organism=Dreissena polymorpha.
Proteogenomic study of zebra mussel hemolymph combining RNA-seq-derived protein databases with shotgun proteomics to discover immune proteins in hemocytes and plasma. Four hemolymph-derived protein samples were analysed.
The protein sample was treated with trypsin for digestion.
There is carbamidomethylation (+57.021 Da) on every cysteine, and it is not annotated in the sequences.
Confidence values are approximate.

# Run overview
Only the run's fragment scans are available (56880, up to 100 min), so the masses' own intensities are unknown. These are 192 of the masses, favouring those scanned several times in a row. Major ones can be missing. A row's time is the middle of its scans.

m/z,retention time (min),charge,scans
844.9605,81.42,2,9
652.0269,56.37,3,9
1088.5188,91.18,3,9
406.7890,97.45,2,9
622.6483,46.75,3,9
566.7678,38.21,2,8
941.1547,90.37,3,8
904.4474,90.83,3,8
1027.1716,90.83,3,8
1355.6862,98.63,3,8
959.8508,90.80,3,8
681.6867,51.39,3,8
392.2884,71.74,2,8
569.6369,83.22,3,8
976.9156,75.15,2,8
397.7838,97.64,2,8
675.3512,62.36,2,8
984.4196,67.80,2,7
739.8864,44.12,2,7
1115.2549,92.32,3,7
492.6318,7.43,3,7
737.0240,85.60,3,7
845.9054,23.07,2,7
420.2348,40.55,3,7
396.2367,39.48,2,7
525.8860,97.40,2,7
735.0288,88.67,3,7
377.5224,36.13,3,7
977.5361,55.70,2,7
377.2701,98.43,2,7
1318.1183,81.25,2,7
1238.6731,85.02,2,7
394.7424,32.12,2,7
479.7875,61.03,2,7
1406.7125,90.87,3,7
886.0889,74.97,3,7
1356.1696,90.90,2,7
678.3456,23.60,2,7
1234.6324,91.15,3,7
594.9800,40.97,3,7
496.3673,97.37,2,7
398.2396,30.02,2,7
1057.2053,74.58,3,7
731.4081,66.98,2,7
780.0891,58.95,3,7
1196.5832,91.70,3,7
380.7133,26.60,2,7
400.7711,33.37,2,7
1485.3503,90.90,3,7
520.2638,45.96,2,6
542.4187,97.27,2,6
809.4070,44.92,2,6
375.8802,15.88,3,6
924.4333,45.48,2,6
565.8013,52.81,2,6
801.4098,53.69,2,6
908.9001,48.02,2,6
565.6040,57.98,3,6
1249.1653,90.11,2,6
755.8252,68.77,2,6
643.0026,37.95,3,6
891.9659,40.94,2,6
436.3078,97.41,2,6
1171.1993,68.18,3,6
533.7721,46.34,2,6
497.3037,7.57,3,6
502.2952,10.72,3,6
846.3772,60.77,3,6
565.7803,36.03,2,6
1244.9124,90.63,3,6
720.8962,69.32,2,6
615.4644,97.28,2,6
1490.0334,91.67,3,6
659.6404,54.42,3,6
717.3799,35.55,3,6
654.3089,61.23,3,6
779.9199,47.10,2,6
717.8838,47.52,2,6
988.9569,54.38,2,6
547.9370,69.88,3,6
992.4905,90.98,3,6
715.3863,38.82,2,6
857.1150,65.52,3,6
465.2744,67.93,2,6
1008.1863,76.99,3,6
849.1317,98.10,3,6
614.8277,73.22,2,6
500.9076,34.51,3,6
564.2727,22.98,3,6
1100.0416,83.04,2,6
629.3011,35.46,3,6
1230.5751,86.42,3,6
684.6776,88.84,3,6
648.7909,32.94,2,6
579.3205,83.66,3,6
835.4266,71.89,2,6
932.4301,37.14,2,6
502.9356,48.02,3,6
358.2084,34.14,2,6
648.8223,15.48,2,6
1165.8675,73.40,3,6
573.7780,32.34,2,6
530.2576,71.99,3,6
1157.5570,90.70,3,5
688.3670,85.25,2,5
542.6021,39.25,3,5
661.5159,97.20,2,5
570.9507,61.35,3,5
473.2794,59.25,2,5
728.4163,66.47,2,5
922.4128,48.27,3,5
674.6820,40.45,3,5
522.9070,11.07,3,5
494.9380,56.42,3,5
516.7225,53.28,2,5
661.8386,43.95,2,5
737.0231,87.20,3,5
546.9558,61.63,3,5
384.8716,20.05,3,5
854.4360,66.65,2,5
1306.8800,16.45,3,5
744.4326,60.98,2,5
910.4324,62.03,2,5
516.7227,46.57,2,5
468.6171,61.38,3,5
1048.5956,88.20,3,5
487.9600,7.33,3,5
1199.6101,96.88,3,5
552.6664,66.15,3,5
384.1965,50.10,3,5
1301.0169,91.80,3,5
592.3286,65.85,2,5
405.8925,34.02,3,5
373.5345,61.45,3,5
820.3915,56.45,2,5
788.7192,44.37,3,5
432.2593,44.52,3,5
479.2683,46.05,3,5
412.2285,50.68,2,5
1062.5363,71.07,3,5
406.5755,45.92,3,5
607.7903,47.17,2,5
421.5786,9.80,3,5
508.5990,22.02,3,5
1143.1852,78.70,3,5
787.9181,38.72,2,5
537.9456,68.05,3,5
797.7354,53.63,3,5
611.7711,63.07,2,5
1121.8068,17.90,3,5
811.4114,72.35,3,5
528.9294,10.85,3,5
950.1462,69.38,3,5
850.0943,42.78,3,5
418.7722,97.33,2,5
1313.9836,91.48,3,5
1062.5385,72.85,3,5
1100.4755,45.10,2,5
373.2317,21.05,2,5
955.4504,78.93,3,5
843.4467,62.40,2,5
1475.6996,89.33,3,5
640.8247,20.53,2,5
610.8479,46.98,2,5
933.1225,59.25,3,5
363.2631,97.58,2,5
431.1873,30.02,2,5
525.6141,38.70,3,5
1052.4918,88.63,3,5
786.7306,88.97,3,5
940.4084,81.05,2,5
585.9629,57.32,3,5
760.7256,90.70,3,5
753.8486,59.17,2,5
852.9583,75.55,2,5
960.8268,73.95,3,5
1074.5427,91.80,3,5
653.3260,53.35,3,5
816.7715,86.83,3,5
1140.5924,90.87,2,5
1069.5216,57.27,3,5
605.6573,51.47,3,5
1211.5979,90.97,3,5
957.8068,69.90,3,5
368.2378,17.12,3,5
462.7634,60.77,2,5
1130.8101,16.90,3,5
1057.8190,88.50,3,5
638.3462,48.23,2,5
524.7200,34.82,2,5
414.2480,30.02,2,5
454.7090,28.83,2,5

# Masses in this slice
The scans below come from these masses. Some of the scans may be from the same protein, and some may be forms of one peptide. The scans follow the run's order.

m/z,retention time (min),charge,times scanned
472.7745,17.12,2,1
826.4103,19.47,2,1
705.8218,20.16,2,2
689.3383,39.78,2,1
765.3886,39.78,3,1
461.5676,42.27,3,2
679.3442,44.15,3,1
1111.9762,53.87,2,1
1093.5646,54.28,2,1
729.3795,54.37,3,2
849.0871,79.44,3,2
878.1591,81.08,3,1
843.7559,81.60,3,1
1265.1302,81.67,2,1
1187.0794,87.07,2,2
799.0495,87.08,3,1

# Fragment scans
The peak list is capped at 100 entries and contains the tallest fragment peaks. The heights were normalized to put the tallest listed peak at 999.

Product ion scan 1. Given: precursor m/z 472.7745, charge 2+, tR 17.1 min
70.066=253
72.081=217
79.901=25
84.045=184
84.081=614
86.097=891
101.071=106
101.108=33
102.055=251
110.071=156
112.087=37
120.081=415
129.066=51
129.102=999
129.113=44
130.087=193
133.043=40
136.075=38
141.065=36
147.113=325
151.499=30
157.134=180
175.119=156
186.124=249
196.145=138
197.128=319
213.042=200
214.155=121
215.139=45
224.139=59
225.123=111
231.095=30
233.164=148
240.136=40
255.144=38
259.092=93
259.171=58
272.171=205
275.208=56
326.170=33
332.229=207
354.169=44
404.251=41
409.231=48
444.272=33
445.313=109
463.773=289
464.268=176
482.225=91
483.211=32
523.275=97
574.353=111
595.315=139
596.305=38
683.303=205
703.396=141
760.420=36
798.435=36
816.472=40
ID: QLEEIGKK
Match probability: 0.99
Protein: Thyroglobulin type-1 domain-containing protein (DPMN_080232, A0A9D4BTN7)
Matched peaks: y_1 +K 147.113, y_2 +K 275.208, y_3 +G 332.229, y_4 +I 445.313, y_5 +E 574.353, y_6 +E 703.396, y_7 +L 816.472, b_7 798.435, y_1-H2O 129.102, y_1-NH3 130.087, b_2-H2O 224.139, b_2-NH3 225.123, b_3-NH3 354.169, b_4-H2O 482.225, b_4-NH3 483.211, b_5-H2O 595.315, a_1 101.071, a_2 214.155, precursor-H2O++ 463.773, Imm-E-H2O 84.045, Imm-K-NH3 84.081, Imm-L/I 86.097, Imm-K 101.108, Imm-E 102.055

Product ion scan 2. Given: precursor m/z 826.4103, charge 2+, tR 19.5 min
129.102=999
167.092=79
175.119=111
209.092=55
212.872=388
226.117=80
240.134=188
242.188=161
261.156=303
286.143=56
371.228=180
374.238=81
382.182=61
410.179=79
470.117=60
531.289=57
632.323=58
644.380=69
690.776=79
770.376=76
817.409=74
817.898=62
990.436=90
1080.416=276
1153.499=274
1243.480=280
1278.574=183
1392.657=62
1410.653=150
ID: IKEKYNEDEELNK
Match probability: 0.99
Protein: Histidine kinase/HSP90-like ATPase domain-containing protein (DPMN_094843, A0A9D4L5F0)
Matched peaks: y_2 +NK 261.156, y_3 +L 374.238, y_5 +EE 632.323, y_8 +NED 990.436, y_9 +Y 1153.499, y_11 +EK 1410.653, b_2 +IK 242.188, b_3 +E 371.228, b_10 1278.574, y_1-H2O 129.102, b_5-H2O 644.380, precursor-H2O++ 817.409, precursor-NH3++ 817.898

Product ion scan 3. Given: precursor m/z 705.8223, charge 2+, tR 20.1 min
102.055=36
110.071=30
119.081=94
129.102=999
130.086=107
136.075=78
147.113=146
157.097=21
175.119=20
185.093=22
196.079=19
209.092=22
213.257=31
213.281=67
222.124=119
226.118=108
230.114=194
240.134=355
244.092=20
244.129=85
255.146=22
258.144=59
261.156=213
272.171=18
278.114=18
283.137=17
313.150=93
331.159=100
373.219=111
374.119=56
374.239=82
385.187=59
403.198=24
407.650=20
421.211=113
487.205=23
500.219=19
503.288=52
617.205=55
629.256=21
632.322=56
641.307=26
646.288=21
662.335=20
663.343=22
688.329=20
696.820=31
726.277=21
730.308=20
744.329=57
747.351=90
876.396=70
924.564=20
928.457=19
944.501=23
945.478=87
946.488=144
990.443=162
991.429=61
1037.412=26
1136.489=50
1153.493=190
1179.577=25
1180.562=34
Compared with scan 2, the neutral mass is about 241.18 Da lighter. Recurring here: that scan's y_2, y_3, y_5, y_8 and y_9. Shifted by that mass: that scan's b_10 to 1037.412 (b_8 here).
ID: EKYNEDEELNK
Match probability: 0.99
Protein: Histidine kinase/HSP90-like ATPase domain-containing protein (DPMN_094843, A0A9D4L5F0)
Matched peaks: y_1 +K 147.113, y_2 +N 261.156, y_3 +L 374.239, y_4 +E 503.288, y_5 +E 632.322, y_6 +D 747.351, y_7 +E 876.396, y_8 +N 990.443, y_9 +Y 1153.493, y_10++ +K 641.307, b_2 +EK 258.144, b_3 +Y 421.211, b_8 1037.412, y_1-H2O 129.102, y_1-NH3 130.086, y_2-NH3 244.129, y_8-NH3++ 487.205, y_9-NH3 1136.489, b_2-H2O 240.134, b_3-H2O 403.198, b_5-H2O 646.288, a_1 102.055, precursor-H2O++ 696.820, internal NE 244.092, internal YN 278.114, internal EDE 374.119, Imm-Y 136.075

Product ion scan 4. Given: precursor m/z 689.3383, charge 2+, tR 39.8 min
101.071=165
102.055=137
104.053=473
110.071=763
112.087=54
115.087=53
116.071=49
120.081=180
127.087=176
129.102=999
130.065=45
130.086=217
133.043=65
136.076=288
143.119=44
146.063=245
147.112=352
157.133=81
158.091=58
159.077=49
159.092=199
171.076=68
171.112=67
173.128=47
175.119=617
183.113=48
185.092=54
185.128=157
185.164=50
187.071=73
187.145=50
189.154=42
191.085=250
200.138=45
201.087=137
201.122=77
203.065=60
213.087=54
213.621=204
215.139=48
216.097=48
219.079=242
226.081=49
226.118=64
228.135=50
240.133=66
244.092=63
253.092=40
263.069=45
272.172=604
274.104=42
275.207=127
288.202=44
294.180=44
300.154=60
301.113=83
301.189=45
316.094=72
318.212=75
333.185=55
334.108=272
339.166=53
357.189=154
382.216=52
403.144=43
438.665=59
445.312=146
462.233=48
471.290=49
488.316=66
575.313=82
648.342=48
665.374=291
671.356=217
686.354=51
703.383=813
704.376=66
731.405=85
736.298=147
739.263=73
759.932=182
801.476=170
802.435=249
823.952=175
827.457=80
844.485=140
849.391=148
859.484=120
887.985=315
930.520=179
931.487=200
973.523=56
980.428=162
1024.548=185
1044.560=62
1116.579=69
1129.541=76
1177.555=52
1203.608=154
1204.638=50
ID: LADM[Oxidation]EVQIESAR
Match probability: 0.99
Protein: Short-chain specific acyl-CoA dehydrogenase, mitochondrial (DPMN_033974, A0A9D4M6N7)
Matched peaks: y_1 +R 175.119, y_3 +SA 333.185, y_4 +E 462.233, y_5 +I 575.313, y_6 +Q 703.383, y_7 +V 802.435, y_8 +E 931.487, b_2 +LA 185.128, b_3 +D 300.154, y_1-NH3 158.091, y_6-NH3 686.354, y_10-CH4SO 1129.541, a_2 157.133, internal ADM[Oxidation] 334.108, Imm-Q 101.071, Imm-E 102.055, Imm-M 104.053, Imm-R-NH3 112.087

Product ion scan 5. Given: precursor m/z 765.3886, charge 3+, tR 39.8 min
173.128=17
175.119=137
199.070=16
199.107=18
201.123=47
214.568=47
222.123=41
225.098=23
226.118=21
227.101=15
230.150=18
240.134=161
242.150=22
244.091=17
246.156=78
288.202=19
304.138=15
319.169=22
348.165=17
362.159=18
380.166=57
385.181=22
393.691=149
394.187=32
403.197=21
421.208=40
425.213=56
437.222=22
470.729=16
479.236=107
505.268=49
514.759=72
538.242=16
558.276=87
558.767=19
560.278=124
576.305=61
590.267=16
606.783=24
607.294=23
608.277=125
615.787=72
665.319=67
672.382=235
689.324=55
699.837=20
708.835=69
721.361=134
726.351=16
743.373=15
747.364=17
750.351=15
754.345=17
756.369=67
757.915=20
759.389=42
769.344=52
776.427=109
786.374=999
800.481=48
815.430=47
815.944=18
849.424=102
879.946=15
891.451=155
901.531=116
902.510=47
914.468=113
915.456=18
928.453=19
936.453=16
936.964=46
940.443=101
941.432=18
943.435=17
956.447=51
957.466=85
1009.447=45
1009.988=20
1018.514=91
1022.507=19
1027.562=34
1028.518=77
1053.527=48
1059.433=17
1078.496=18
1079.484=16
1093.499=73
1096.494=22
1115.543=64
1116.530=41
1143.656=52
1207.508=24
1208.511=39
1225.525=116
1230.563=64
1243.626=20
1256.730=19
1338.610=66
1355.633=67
ID: EKYNEDEELNKTKPLWTR selected as M+1
Match probability: 0.99
Protein: Histidine kinase/HSP90-like ATPase domain-containing protein (DPMN_094843, A0A9D4L5F0)
Matched peaks: y_1 +R 175.119, y_5 672.382, y_6 +K 800.481, y_7 +T 901.531, y_9 +NK 1143.656, y_10 +L 1256.730, y_12++ +EE 757.915, y_13++ +D 815.430, y_14++ +E 879.946, y_15++ +N 936.964, y_16++ +Y 1018.514, b_3 +EKY 421.208, y_15-NH3++ 928.453, y_16-NH3++ 1009.988, b_2-H2O 240.134, b_3-H2O 403.197, a_2 230.150, precursor-NH3+++ 759.389

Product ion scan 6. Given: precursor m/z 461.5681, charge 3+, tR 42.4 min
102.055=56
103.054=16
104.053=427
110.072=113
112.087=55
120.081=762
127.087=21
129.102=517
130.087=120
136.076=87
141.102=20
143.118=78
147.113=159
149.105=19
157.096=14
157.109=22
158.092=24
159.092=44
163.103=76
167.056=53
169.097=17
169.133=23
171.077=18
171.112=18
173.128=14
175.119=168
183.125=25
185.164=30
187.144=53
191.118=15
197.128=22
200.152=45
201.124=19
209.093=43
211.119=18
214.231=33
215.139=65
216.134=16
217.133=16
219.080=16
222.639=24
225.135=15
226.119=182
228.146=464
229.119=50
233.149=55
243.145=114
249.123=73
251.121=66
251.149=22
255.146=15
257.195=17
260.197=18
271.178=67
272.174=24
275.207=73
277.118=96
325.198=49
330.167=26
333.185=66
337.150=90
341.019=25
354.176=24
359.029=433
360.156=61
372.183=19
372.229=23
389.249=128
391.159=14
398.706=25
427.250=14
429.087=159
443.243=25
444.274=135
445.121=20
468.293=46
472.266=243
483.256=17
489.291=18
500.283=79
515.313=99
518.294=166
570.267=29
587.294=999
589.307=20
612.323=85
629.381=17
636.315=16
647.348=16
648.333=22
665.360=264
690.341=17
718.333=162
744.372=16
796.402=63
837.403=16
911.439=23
ID: RAPFDMFENKK
Match probability: 0.99
Protein: Histidine kinase/HSP90-like ATPase domain-containing protein (DPMN_094843, A0A9D4L5F0)
Matched peaks: y_1 +K 147.113, y_2 +K 275.207, y_3 +N 389.249, y_4 +E 518.294, y_5 +F 665.360, y_5++ 333.185, y_6 +M 796.402, y_6++ 398.706, b_2 +RA 228.146, b_3 +P 325.198, b_3++ 163.103, b_4 +F 472.266, b_5 +D 587.294, b_6 +M 718.333, y_1-H2O 129.102, y_1-NH3 130.087, y_2-H2O 257.195, y_4-H2O 500.283, y_5-H2O 647.348, y_5-NH3 648.333, b_2-NH3 211.119, b_5-NH3 570.267, a_2 200.152, a_4 444.274, a_6 690.341, internal AP-CO 141.102, internal AP 169.097, internal NK 243.145, internal FE-CO 249.123, internal FE 277.118, internal PFD 360.156, internal FEN 391.159, Imm-E 102.055, Imm-M 104.053, Imm-R-NH3 112.087, Imm-F 120.081

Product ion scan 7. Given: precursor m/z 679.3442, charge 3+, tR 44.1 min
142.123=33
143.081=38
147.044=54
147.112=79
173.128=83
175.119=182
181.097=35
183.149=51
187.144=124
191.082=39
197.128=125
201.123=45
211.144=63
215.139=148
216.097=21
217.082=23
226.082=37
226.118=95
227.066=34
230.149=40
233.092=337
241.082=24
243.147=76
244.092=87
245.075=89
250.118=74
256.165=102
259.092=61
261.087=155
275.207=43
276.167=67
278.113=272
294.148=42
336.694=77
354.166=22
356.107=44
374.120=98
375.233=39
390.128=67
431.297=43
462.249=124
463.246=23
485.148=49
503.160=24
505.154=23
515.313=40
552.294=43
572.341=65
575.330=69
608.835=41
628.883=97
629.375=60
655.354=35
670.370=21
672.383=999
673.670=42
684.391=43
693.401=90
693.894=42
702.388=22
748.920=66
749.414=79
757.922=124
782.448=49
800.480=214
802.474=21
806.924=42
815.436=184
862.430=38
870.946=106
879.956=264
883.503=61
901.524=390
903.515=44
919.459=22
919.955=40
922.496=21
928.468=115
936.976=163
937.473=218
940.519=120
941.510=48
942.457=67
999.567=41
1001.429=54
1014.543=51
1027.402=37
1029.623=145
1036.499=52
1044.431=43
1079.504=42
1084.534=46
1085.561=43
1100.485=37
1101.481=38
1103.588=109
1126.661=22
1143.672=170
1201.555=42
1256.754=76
ID: YNEDEELNKTKPLWTR
Match probability: 0.99
Protein: Histidine kinase/HSP90-like ATPase domain-containing protein (DPMN_094843, A0A9D4L5F0)
Matched peaks: y_1 +R 175.119, y_2 +T 276.167, y_3 +W 462.249, y_4 +L 575.330, y_5 +P 672.383, y_5++ 336.694, y_6 +K 800.480, y_7 +T 901.524, y_8 +K 1029.623, y_8++ 515.313, y_9 +N 1143.672, y_9++ 572.341, y_10 +L 1256.754, y_10++ 628.883, y_11++ +E 693.401, y_12++ +E 757.922, y_13++ +D 815.436, y_14++ +E 879.956, y_15++ +N 936.976, b_2 +YN 278.113, y_5-NH3 655.354, y_11-H2O++ 684.391, y_12-H2O++ 748.920, y_12-NH3++ 749.414, y_13-NH3++ 806.924, y_14-H2O++ 870.946, y_15-NH3++ 928.468, b_2-NH3 261.087, b_3-NH3 390.128, b_4-NH3 505.154, a_2 250.118, precursor-NH3+++ 673.670, internal PL-CO 183.149, internal PL 211.144, internal NE-CO 216.097, internal ED-CO 217.082, internal NE-H2O 226.082, internal ED-H2O 227.066, internal KT 230.149, internal EE-H2O 241.082, internal NK 243.147, internal NE 244.092, internal ED 245.075, internal EE 259.092, internal EDE-H2O 356.107, internal EDE 374.120, internal EDEE 503.160, y_15++ isotope 937.473

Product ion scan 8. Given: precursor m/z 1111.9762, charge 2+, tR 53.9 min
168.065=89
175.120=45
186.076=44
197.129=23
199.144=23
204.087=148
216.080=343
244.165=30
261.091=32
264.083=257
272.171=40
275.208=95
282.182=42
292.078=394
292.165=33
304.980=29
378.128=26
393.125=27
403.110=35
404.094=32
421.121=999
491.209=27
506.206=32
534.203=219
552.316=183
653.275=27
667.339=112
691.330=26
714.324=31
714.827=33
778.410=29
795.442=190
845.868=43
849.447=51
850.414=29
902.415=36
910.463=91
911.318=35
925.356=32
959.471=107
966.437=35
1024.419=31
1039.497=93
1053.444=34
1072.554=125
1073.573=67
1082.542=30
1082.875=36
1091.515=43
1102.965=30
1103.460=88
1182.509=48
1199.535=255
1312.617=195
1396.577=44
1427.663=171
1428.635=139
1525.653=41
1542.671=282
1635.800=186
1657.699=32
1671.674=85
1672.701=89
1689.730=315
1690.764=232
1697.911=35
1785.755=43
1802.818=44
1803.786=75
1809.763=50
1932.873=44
ID: CMELFDDICEDKDNYKK
Match probability: 0.99
Protein: Histidine kinase/HSP90-like ATPase domain-containing protein (DPMN_094843, A0A9D4L5F0)
Matched peaks: y_2 +KK 275.208, y_4 +NY 552.316, y_5 +D 667.339, y_6 +K 795.442, y_7 +D 910.463, y_8 +E 1039.497, y_9 +C 1199.535, y_10 +I 1312.617, y_11 +D 1427.663, y_11++ 714.324, y_12 +D 1542.671, y_13 +F 1689.730, y_14 +L 1802.818, y_15++ +E 966.437, b_2 +CM 292.078, b_3 +E 421.121, b_4 +L 534.203, b_7 +FDD 911.318, b_8 +I 1024.419, y_6-NH3 778.410, y_9-NH3 1182.509, y_12-NH3 1525.653, y_13-NH3 1672.701, b_3-H2O 403.110, a_2 264.083, a_3 393.125, a_4 506.206, precursor-H2O++ 1102.965, precursor-NH3++ 1103.460, internal ME 261.091, internal YK 292.165, internal FDD 378.128, internal LFDD 491.209, y_11++ isotope 714.827

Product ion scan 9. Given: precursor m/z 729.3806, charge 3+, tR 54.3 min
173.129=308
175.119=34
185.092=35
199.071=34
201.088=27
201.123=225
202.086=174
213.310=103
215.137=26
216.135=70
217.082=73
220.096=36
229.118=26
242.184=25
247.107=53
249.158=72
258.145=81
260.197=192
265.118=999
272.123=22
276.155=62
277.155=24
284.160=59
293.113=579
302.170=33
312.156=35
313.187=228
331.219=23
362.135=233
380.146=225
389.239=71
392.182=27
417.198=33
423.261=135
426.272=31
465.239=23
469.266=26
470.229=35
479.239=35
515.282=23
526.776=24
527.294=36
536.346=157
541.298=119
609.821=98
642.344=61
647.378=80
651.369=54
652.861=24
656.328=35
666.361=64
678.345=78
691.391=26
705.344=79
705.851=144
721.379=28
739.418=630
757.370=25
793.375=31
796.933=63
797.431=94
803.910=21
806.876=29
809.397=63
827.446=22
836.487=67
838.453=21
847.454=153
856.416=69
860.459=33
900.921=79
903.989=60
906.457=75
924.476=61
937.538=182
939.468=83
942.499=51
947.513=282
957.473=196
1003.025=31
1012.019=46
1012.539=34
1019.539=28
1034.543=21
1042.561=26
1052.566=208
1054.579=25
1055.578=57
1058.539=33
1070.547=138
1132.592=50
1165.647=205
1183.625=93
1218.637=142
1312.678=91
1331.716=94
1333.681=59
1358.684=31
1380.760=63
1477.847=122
ID: YESLTDPSKLDTGKDLYIK
Match probability: 0.99
Protein: Histidine kinase/HSP90-like ATPase domain-containing protein (DPMN_094843, A0A9D4L5F0)
Matched peaks: y_2 +IK 260.197, y_3 +Y 423.261, y_4 +L 536.346, y_5 +D 651.369, y_7 +GK 836.487, y_8 +T 937.538, y_8++ 469.266, y_9 +D 1052.566, y_10 +L 1165.647, y_11++ +K 647.378, y_12 +S 1380.760, y_13 +P 1477.847, y_13++ 739.418, y_14++ +D 796.933, y_15++ +T 847.454, y_16++ +L 903.989, y_17++ +S 947.513, b_2 +YE 293.113, b_3 +S 380.146, y_2-H2O 242.184, y_9-H2O 1034.543, y_15-H2O++ 838.453, y_18-H2O++ 1003.025, b_3-H2O 362.135, a_2 265.118, internal SL-CO 173.129, internal PS 185.092, internal ES-H2O 199.071, internal SL 201.123, internal LT 215.137, internal SK 216.135, internal ES 217.082, internal LD 229.118, internal LY-CO 249.158, internal LY 277.155, internal SLT-H2O 284.160, internal SLT 302.170, internal PSK 313.187, internal DLY 392.182, internal SLTD 417.198, internal PSKL 426.272, internal PSKLD 541.298, internal PSKLDT 642.344, y_14++ isotope 797.431
Probably co-isolated: RAALDEAETILEK, 2+, precursor 729.89. Ions: y_2 276.155, y_3 389.239, b_5 527.294, b_8 856.416, b_10 1070.547, b_11 1183.625, b_12 1312.678

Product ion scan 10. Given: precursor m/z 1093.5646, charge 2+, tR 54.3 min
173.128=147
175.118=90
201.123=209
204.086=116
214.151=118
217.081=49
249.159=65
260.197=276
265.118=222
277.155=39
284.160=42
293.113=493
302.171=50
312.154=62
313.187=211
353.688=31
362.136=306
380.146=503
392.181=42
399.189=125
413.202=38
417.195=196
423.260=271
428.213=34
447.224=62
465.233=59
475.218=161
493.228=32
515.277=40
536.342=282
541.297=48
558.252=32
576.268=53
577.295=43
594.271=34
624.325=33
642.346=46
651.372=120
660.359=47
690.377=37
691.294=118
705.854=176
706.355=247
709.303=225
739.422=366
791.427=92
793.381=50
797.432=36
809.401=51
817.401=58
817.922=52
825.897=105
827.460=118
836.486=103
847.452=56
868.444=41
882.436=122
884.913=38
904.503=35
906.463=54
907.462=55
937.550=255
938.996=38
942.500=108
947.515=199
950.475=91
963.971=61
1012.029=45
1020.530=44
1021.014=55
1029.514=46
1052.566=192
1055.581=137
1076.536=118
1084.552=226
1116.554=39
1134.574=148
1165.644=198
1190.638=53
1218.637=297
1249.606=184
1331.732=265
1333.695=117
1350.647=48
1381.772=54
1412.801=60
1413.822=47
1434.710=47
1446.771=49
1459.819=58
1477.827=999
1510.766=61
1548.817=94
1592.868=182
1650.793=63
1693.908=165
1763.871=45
The same neutral mass as scan 9, at another charge and at about the same time. Shared peaks include scan 9's y_7, y_8, y_9, y_10, y_13, y_13++, y_15++ and y_17++.
ID: YESLTDPSKLDTGKDLYIK
Match probability: 0.99
Protein: Histidine kinase/HSP90-like ATPase domain-containing protein (DPMN_094843, A0A9D4L5F0)
Matched peaks: y_2 +IK 260.197, y_3 +Y 423.260, y_4 +L 536.342, y_5 +D 651.372, y_7 +GK 836.486, y_8 +T 937.550, y_9 +D 1052.566, y_10 +L 1165.644, y_13 +PSK 1477.827, y_13++ 739.422, y_14 +D 1592.868, y_15 +T 1693.908, y_15++ 847.452, y_17++ +SL 947.515, y_18++ +E 1012.029, b_2 +YE 293.113, b_3 +S 380.146, b_4 +L 493.228, b_5 +T 594.271, b_6 +D 709.303, b_10 1134.574, b_11 +D 1249.606, b_12 +T 1350.647, b_15 +GKD 1650.793, b_15++ 825.897, b_16 +L 1763.871, b_16++ 882.436, b_17++ +Y 963.971, b_18++ +I 1020.530, y_13-H2O 1459.819, y_17-NH3++ 938.996, b_3-H2O 362.136, b_4-H2O 475.218, b_5-H2O 576.268, b_6-H2O 691.294, b_10-H2O 1116.554, a_2 265.118, a_4 465.233, precursor-H2O++ 1084.552, internal SL-CO 173.128, internal SL 201.123, internal ES 217.081, internal LY-CO 249.159, internal LY 277.155, internal SLT-H2O 284.160, internal SLT 302.171, internal PSK 313.187, internal DLY 392.181, internal DPSK 428.213, internal PSKLD 541.297, internal PSKLDT 642.346

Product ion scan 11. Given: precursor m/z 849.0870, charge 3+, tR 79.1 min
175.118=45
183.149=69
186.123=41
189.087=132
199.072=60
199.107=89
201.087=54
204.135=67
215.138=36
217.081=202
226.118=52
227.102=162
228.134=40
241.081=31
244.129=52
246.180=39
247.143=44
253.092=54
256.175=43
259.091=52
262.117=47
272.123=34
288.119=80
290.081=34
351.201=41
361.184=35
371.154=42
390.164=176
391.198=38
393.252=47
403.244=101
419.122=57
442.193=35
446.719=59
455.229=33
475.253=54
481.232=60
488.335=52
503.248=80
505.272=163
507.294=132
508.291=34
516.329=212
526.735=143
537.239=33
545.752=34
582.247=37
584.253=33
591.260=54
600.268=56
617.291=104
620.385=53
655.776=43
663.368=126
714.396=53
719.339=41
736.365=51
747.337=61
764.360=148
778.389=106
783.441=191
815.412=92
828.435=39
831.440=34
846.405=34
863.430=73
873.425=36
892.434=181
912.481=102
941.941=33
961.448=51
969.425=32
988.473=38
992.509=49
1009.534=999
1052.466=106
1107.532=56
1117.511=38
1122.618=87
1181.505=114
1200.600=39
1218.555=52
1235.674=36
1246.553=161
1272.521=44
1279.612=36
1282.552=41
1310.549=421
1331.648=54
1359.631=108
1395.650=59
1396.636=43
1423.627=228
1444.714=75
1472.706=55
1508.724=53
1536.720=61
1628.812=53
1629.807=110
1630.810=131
ID: RVFIM[Oxidation]DNCEELIPEYLNFVK
Match probability: 0.99
Protein: Histidine kinase/HSP90-like ATPase domain-containing protein (DPMN_094843, A0A9D4L5F0)
Matched peaks: y_2 +VK 246.180, y_3 +F 393.252, y_4 +N 507.294, y_5 +L 620.385, y_6 +Y 783.441, y_7 +E 912.481, y_8 +P 1009.534, y_8++ 505.272, y_9 +I 1122.618, y_15++ 941.941, b_2 +RV 256.175, b_3 +F 403.244, b_4 +I 516.329, b_5 +M[Oxidation] 663.368, b_6 +D 778.389, b_7 +N 892.434, b_7++ 446.719, b_8 +C 1052.466, b_8++ 526.735, b_9 +E 1181.505, b_9++ 591.260, b_10 +E 1310.549, b_10++ 655.776, b_11 +L 1423.627, b_12 +I 1536.720, y_8-NH3 992.509, b_6-CH4SO 714.396, b_7-CH4SO 828.435, b_9-CH4SO 1117.511, b_9-H2O++ 582.247, b_10-CH4SO 1246.553, b_11-CH4SO 1359.631, a_4 488.335, a_10 1282.552, a_12 1508.724, internal PE-CO 199.107, internal PE 227.102, internal LN 228.134, internal EE-H2O 241.081, internal VF 247.143, internal EE 259.091, internal NF 262.117, internal CE 290.081, internal NFV 361.184, internal PEY 390.164, internal YLN 391.198, internal CEE 419.122, internal IPEY 503.248, internal PEYLN 617.291, internal PEYLNF 764.360

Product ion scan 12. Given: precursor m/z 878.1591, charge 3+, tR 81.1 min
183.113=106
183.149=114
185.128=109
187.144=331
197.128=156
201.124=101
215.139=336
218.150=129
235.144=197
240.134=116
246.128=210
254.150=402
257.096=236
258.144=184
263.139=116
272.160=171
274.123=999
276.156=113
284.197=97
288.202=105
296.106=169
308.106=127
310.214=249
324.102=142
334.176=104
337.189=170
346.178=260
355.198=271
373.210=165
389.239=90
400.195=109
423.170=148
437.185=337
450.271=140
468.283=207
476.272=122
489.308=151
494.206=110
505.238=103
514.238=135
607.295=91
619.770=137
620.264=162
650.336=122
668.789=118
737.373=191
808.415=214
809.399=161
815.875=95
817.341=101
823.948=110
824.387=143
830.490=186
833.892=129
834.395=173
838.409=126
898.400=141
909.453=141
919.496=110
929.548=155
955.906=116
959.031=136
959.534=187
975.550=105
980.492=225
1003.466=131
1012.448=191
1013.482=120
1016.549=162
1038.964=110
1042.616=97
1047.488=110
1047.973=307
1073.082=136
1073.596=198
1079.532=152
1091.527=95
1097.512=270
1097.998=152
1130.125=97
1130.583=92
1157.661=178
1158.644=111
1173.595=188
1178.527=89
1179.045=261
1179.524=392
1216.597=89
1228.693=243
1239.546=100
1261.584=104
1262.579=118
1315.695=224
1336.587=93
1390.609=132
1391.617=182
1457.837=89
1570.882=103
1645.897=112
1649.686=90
ID: GTLTLIDTGIGMTKADLVNNLGTIAK selected as M+2
Match probability: 0.99
Protein: Histidine kinase/HSP90-like ATPase domain-containing protein (DPMN_094843, A0A9D4L5F0)
Matched peaks: y_2 +AK 218.150, y_5 +GTI 489.308, y_9 929.548, y_10 +L 1042.616, y_11 +D 1157.661, y_12 +A 1228.693, y_14 +TK 1457.837, y_16 +GM 1645.897, y_19++ +TGI 959.031, y_20++ +D 1016.549, y_21++ +I 1073.082, b_3 +GTL 272.160, b_4 +T 373.210, b_12 1173.595, y_2-NH3 201.124, y_15-H2O 1570.882, b_3-H2O 254.150, b_4-H2O 355.198, b_5-H2O 468.283, y_19++ isotope 959.534

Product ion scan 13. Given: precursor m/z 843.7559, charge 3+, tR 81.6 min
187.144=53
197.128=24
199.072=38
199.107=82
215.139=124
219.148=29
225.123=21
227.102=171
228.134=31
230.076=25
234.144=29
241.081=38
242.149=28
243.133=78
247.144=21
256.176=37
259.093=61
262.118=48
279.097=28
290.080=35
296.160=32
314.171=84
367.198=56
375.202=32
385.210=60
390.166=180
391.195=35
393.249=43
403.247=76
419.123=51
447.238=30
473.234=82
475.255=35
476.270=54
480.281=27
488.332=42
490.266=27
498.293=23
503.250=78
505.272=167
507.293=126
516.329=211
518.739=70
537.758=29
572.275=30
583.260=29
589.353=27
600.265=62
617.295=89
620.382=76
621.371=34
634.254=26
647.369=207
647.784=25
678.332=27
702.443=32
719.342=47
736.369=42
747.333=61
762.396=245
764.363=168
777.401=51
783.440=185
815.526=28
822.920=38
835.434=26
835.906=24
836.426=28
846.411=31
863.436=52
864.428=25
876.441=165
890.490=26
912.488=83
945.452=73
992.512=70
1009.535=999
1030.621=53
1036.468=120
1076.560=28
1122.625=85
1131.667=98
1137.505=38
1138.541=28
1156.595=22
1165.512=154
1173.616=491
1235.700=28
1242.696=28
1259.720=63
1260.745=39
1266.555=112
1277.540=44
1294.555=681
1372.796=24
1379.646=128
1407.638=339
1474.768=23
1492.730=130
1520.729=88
Compared with scan 11, the neutral mass is about 15.99 Da lighter. The peaks in common include scan 11's y_3, y_4, y_5, y_6, y_7, y_8, y_8++ and y_9. Shifted by that mass, divided by the ion's charge: scan 11's b_5 to 647.369, b_6 to 762.396, b_7 to 876.441, b_8 to 1036.468, b_8++ to 518.739.
ID: RVFIMDNCEELIPEYLNFVK
Match probability: 0.99
Protein: Histidine kinase/HSP90-like ATPase domain-containing protein (DPMN_094843, A0A9D4L5F0)
Matched peaks: y_3 +FVK 393.249, y_3++ 197.128, y_4 +N 507.293, y_5 +L 620.382, y_6 +Y 783.440, y_7 +E 912.488, y_8 +P 1009.535, y_8++ 505.272, y_9 +I 1122.625, y_10 +L 1235.700, b_2 +RV 256.176, b_3 +F 403.247, b_4 +I 516.329, b_5 +M 647.369, b_6 +D 762.396, b_7 +N 876.441, b_8 +C 1036.468, b_8++ 518.739, b_9 +E 1165.512, b_9++ 583.260, b_10 +E 1294.555, b_10++ 647.784, b_11 +L 1407.638, b_12 +I 1520.729, y_4-NH3 490.266, y_8-NH3 992.512, a_4 488.332, a_10 1266.555, a_11 1379.646, a_12 1492.730, internal PE-CO 199.107, internal EL-CO 215.139, internal VF-CO 219.148, internal EL-H2O 225.123, internal PE 227.102, internal LN 228.134, internal DN 230.076, internal EE-H2O 241.081, internal EL 243.133, internal VF 247.144, internal EE 259.093, internal NF 262.118, internal CE 290.080, internal LNF 375.202, internal PEY 390.166, internal YLN 391.195, internal CEE 419.123, internal IPEY 503.250, internal PEYLN 617.295, internal PEYLNF 764.363

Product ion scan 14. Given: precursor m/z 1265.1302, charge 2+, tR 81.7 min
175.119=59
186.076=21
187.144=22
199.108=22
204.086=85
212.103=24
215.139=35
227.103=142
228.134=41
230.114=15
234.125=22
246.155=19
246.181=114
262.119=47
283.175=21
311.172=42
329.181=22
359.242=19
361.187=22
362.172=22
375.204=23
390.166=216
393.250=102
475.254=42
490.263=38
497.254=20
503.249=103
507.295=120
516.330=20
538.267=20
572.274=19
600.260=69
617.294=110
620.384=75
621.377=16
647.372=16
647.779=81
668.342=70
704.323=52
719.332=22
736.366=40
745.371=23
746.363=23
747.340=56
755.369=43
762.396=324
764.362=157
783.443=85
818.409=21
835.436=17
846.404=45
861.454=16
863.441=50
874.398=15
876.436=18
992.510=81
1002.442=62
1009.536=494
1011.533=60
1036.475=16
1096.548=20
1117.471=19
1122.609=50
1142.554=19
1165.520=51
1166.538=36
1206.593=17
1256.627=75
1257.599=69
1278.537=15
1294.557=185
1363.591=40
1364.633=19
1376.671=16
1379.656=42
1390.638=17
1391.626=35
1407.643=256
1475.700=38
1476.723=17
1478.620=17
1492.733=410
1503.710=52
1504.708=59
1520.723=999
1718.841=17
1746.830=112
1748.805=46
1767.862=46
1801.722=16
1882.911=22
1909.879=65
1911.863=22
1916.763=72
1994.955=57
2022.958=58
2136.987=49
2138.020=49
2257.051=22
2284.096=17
The same neutral mass as scan 13, at another charge and at about the same time. Shared peaks include that scan's b_11, b_12, y_3, y_4, y_5, y_6, y_8 and y_9.
ID: RVFIMDNCEELIPEYLNFVK
Match probability: 0.99
Protein: Histidine kinase/HSP90-like ATPase domain-containing protein (DPMN_094843, A0A9D4L5F0)
Matched peaks: y_2 +VK 246.181, y_3 +F 393.250, y_4 +N 507.295, y_5 +L 620.384, y_6 +Y 783.443, y_8 +PE 1009.536, y_9 +I 1122.609, y_14 1767.862, y_15 +D 1882.911, b_4 516.330, b_5 +M 647.372, b_6 +D 762.396, b_7 +N 876.436, b_8 +C 1036.475, b_9 +E 1165.520, b_10 +E 1294.557, b_10++ 647.779, b_11 +L 1407.643, b_11++ 704.323, b_12 +I 1520.723, b_14 +PE 1746.830, b_15 +Y 1909.879, b_16 +L 2022.958, b_17 +N 2136.987, b_18 +F 2284.096, b_18++ 1142.554, y_4-NH3 490.263, y_8-NH3 992.510, y_13-H2O++ 818.409, y_18-NH3 2257.051, b_6-NH3 745.371, b_11-NH3 1390.638, b_12-NH3 1503.710, a_12 1492.733, precursor-NH3++ 1256.627, internal PE-CO 199.108, internal PE 227.103, internal LN 228.134, internal NF-CO 234.125, internal NF 262.119, internal NFV 361.187, internal LNF 375.204, internal PEY 390.166, internal IPEY 503.249, internal YLNF 538.267, internal PEYLN 617.294, internal PEYLNF 764.362, b_12-NH3 isotope 1504.708
Probably co-isolated: AGTVWVNCYDVFDSCSPFGGYK, 2+, precursor 1265.05. Ions: b_3 230.114, b_4 329.181, y_6 668.342, y_7 755.369, y_9 1002.442, y_12 1363.591, y_13 1478.620, y_15 1801.722

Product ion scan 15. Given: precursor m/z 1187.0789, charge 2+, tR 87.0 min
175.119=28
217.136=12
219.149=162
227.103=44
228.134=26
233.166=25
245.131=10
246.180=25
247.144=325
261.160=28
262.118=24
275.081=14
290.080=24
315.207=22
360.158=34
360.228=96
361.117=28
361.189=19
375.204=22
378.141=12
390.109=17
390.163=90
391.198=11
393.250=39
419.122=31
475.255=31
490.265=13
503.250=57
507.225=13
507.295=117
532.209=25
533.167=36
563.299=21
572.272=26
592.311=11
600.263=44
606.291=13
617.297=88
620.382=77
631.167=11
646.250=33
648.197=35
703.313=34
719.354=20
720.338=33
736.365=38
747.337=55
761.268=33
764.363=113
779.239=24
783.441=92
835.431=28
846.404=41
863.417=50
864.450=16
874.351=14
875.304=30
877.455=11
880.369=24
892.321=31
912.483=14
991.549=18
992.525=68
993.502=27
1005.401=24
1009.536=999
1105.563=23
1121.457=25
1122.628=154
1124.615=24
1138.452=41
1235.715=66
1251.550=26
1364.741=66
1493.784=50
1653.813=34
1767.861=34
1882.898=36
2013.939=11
Compared with scan 14, this peptide measures about 156.10 Da lighter. Recurring here: that scan's y_3, y_4, y_5, y_6, y_8, y_9, y_14 and y_15. Moved by the same mass: that scan's b_4 to 360.228 (b_3 here), b_6 to 606.291 (b_5 here), b_7 to 720.338 (b_6 here), b_8 to 880.369 (b_7 here), b_10 to 1138.452 (b_9 here).
ID: VFIMDNCEELIPEYLNFVK
Match probability: 0.99
Protein: Histidine kinase/HSP90-like ATPase domain-containing protein (DPMN_094843, A0A9D4L5F0)
Matched peaks: y_2 +VK 246.180, y_3 +F 393.250, y_4 +N 507.295, y_5 +L 620.382, y_6 +Y 783.441, y_7 +E 912.483, y_8 +P 1009.536, y_9 +I 1122.628, y_10 +L 1235.715, y_11 +E 1364.741, y_12 +E 1493.784, y_13 +C 1653.813, y_14 +N 1767.861, y_15 +D 1882.898, y_16 +M 2013.939, b_2 +VF 247.144, b_3 +I 360.228, b_5 +MD 606.291, b_6 +N 720.338, b_7 +C 880.369, b_9 +EE 1138.452, b_10 +L 1251.550, y_4-NH3 490.265, y_8-NH3 992.525, b_6-NH3 703.313, a_2 219.149, internal IM-CO 217.136, internal PE 227.103, internal LN 228.134, internal FI-CO 233.166, internal IM 245.131, internal FI 261.160, internal NF 262.118, internal NC 275.081, internal CE 290.080, internal IMD 360.158, internal MDN 361.117, internal NFV 361.189, internal LNF 375.204, internal DNC 390.109, internal YLN 391.198, internal CEE 419.122, internal IPEY 503.250, internal FIMD 507.225, internal CEEL 532.209, internal NCEE 533.167, internal PEYLN 617.297, internal PEYLNF 764.363

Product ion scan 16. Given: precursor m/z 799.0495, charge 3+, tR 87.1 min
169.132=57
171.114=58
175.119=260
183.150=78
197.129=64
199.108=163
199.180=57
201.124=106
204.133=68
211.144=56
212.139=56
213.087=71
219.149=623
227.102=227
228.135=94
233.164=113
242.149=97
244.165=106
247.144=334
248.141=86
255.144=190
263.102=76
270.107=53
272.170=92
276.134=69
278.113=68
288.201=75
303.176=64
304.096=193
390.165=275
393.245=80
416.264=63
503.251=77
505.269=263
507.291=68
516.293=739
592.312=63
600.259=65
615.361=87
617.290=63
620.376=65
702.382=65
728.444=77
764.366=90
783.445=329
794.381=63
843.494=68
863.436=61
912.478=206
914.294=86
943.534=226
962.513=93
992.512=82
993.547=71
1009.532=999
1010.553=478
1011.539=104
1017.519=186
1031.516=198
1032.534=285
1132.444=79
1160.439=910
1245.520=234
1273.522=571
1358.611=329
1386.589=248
Compared with scan 15, this peptide measures about 21.98 Da heavier. Recurring here: scan 15's b_2, y_3, y_4, y_5, y_6, y_7 and y_8. Moved by the same mass: scan 15's b_9 to 1160.439, b_10 to 1273.522.
ID: VFIMDNCEELIPEYLNFVK, carrying a sodium ion in place of a proton (+21.982 Da) at an undetermined site
Match probability: 0.90
Protein: Histidine kinase/HSP90-like ATPase domain-containing protein (DPMN_094843, A0A9D4L5F0)
Matched peaks: y_3 +FVK 393.245, y_3++ 197.129, y_4 +N 507.291, y_5 +L 620.376, y_6 +Y 783.445, y_7 +E 912.478, y_8 +P 1009.532, y_8++ 505.269, b_2 +VF 247.144, b_9 1160.439, b_10 +L 1273.522, b_11 +I 1386.589, y_8-NH3 992.512, a_2 219.149, a_9 1132.444, a_10 1245.520, a_11 1358.611, internal IP-CO 183.150, internal PE-CO 199.108, internal IP 211.144, internal PE 227.102, internal LN 228.135, internal PEY 390.165, internal IPEY 503.251, internal PEYLN 617.290

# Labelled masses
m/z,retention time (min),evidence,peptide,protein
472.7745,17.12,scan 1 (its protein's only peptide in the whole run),QLEEIGKK,Thyroglobulin type-1 domain-containing protein (A0A9D4BTN7) (rests on one peptide)
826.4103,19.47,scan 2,IKEKYNEDEELNK,Histidine kinase/HSP90-like ATPase domain-containing protein (A0A9D4L5F0)
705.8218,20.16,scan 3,EKYNEDEELNK,Histidine kinase/HSP90-like ATPase domain-containing protein (A0A9D4L5F0)
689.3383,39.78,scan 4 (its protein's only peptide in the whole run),LADM[Oxidation]EVQIESAR,"Short-chain specific acyl-CoA dehydrogenase, mitochondrial (A0A9D4M6N7) (rests on one peptide)"
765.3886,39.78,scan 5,EKYNEDEELNKTKPLWTR selected as M+1,Histidine kinase/HSP90-like ATPase domain-containing protein (A0A9D4L5F0)
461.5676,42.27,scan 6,RAPFDMFENKK,Histidine kinase/HSP90-like ATPase domain-containing protein (A0A9D4L5F0)
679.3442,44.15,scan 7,YNEDEELNKTKPLWTR,Histidine kinase/HSP90-like ATPase domain-containing protein (A0A9D4L5F0)
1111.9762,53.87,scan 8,CMELFDDICEDKDNYKK,Histidine kinase/HSP90-like ATPase domain-containing protein (A0A9D4L5F0)
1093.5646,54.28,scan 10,YESLTDPSKLDTGKDLYIK,Histidine kinase/HSP90-like ATPase domain-containing protein (A0A9D4L5F0)
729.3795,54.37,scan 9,YESLTDPSKLDTGKDLYIK,Histidine kinase/HSP90-like ATPase domain-containing protein (A0A9D4L5F0)
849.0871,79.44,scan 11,RVFIM[Oxidation]DNCEELIPEYLNFVK,Histidine kinase/HSP90-like ATPase domain-containing protein (A0A9D4L5F0)
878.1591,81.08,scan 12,GTLTLIDTGIGMTKADLVNNLGTIAK selected as M+2,Histidine kinase/HSP90-like ATPase domain-containing protein (A0A9D4L5F0)
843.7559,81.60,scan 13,RVFIMDNCEELIPEYLNFVK,Histidine kinase/HSP90-like ATPase domain-containing protein (A0A9D4L5F0)
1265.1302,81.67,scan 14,RVFIMDNCEELIPEYLNFVK,Histidine kinase/HSP90-like ATPase domain-containing protein (A0A9D4L5F0)
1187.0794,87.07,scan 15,VFIMDNCEELIPEYLNFVK,Histidine kinase/HSP90-like ATPase domain-containing protein (A0A9D4L5F0)
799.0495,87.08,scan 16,VFIMDNCEELIPEYLNFVK with a sodium ion in place of a proton (+21.982 Da); the site is not settled,Histidine kinase/HSP90-like ATPase domain-containing protein (A0A9D4L5F0)

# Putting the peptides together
- Scans 2, 3, 5, 6, 7, 8, 9, 10, 11, 12, 13, 14, 15 and 16: 10 peptides of Histidine kinase/HSP90-like ATPase domain-containing protein (DPMN_094843, A0A9D4L5F0). These scans cover residues 55-73, 81-106, 270-289, 336-346, 357-376 and 410-426 of its 724 residues.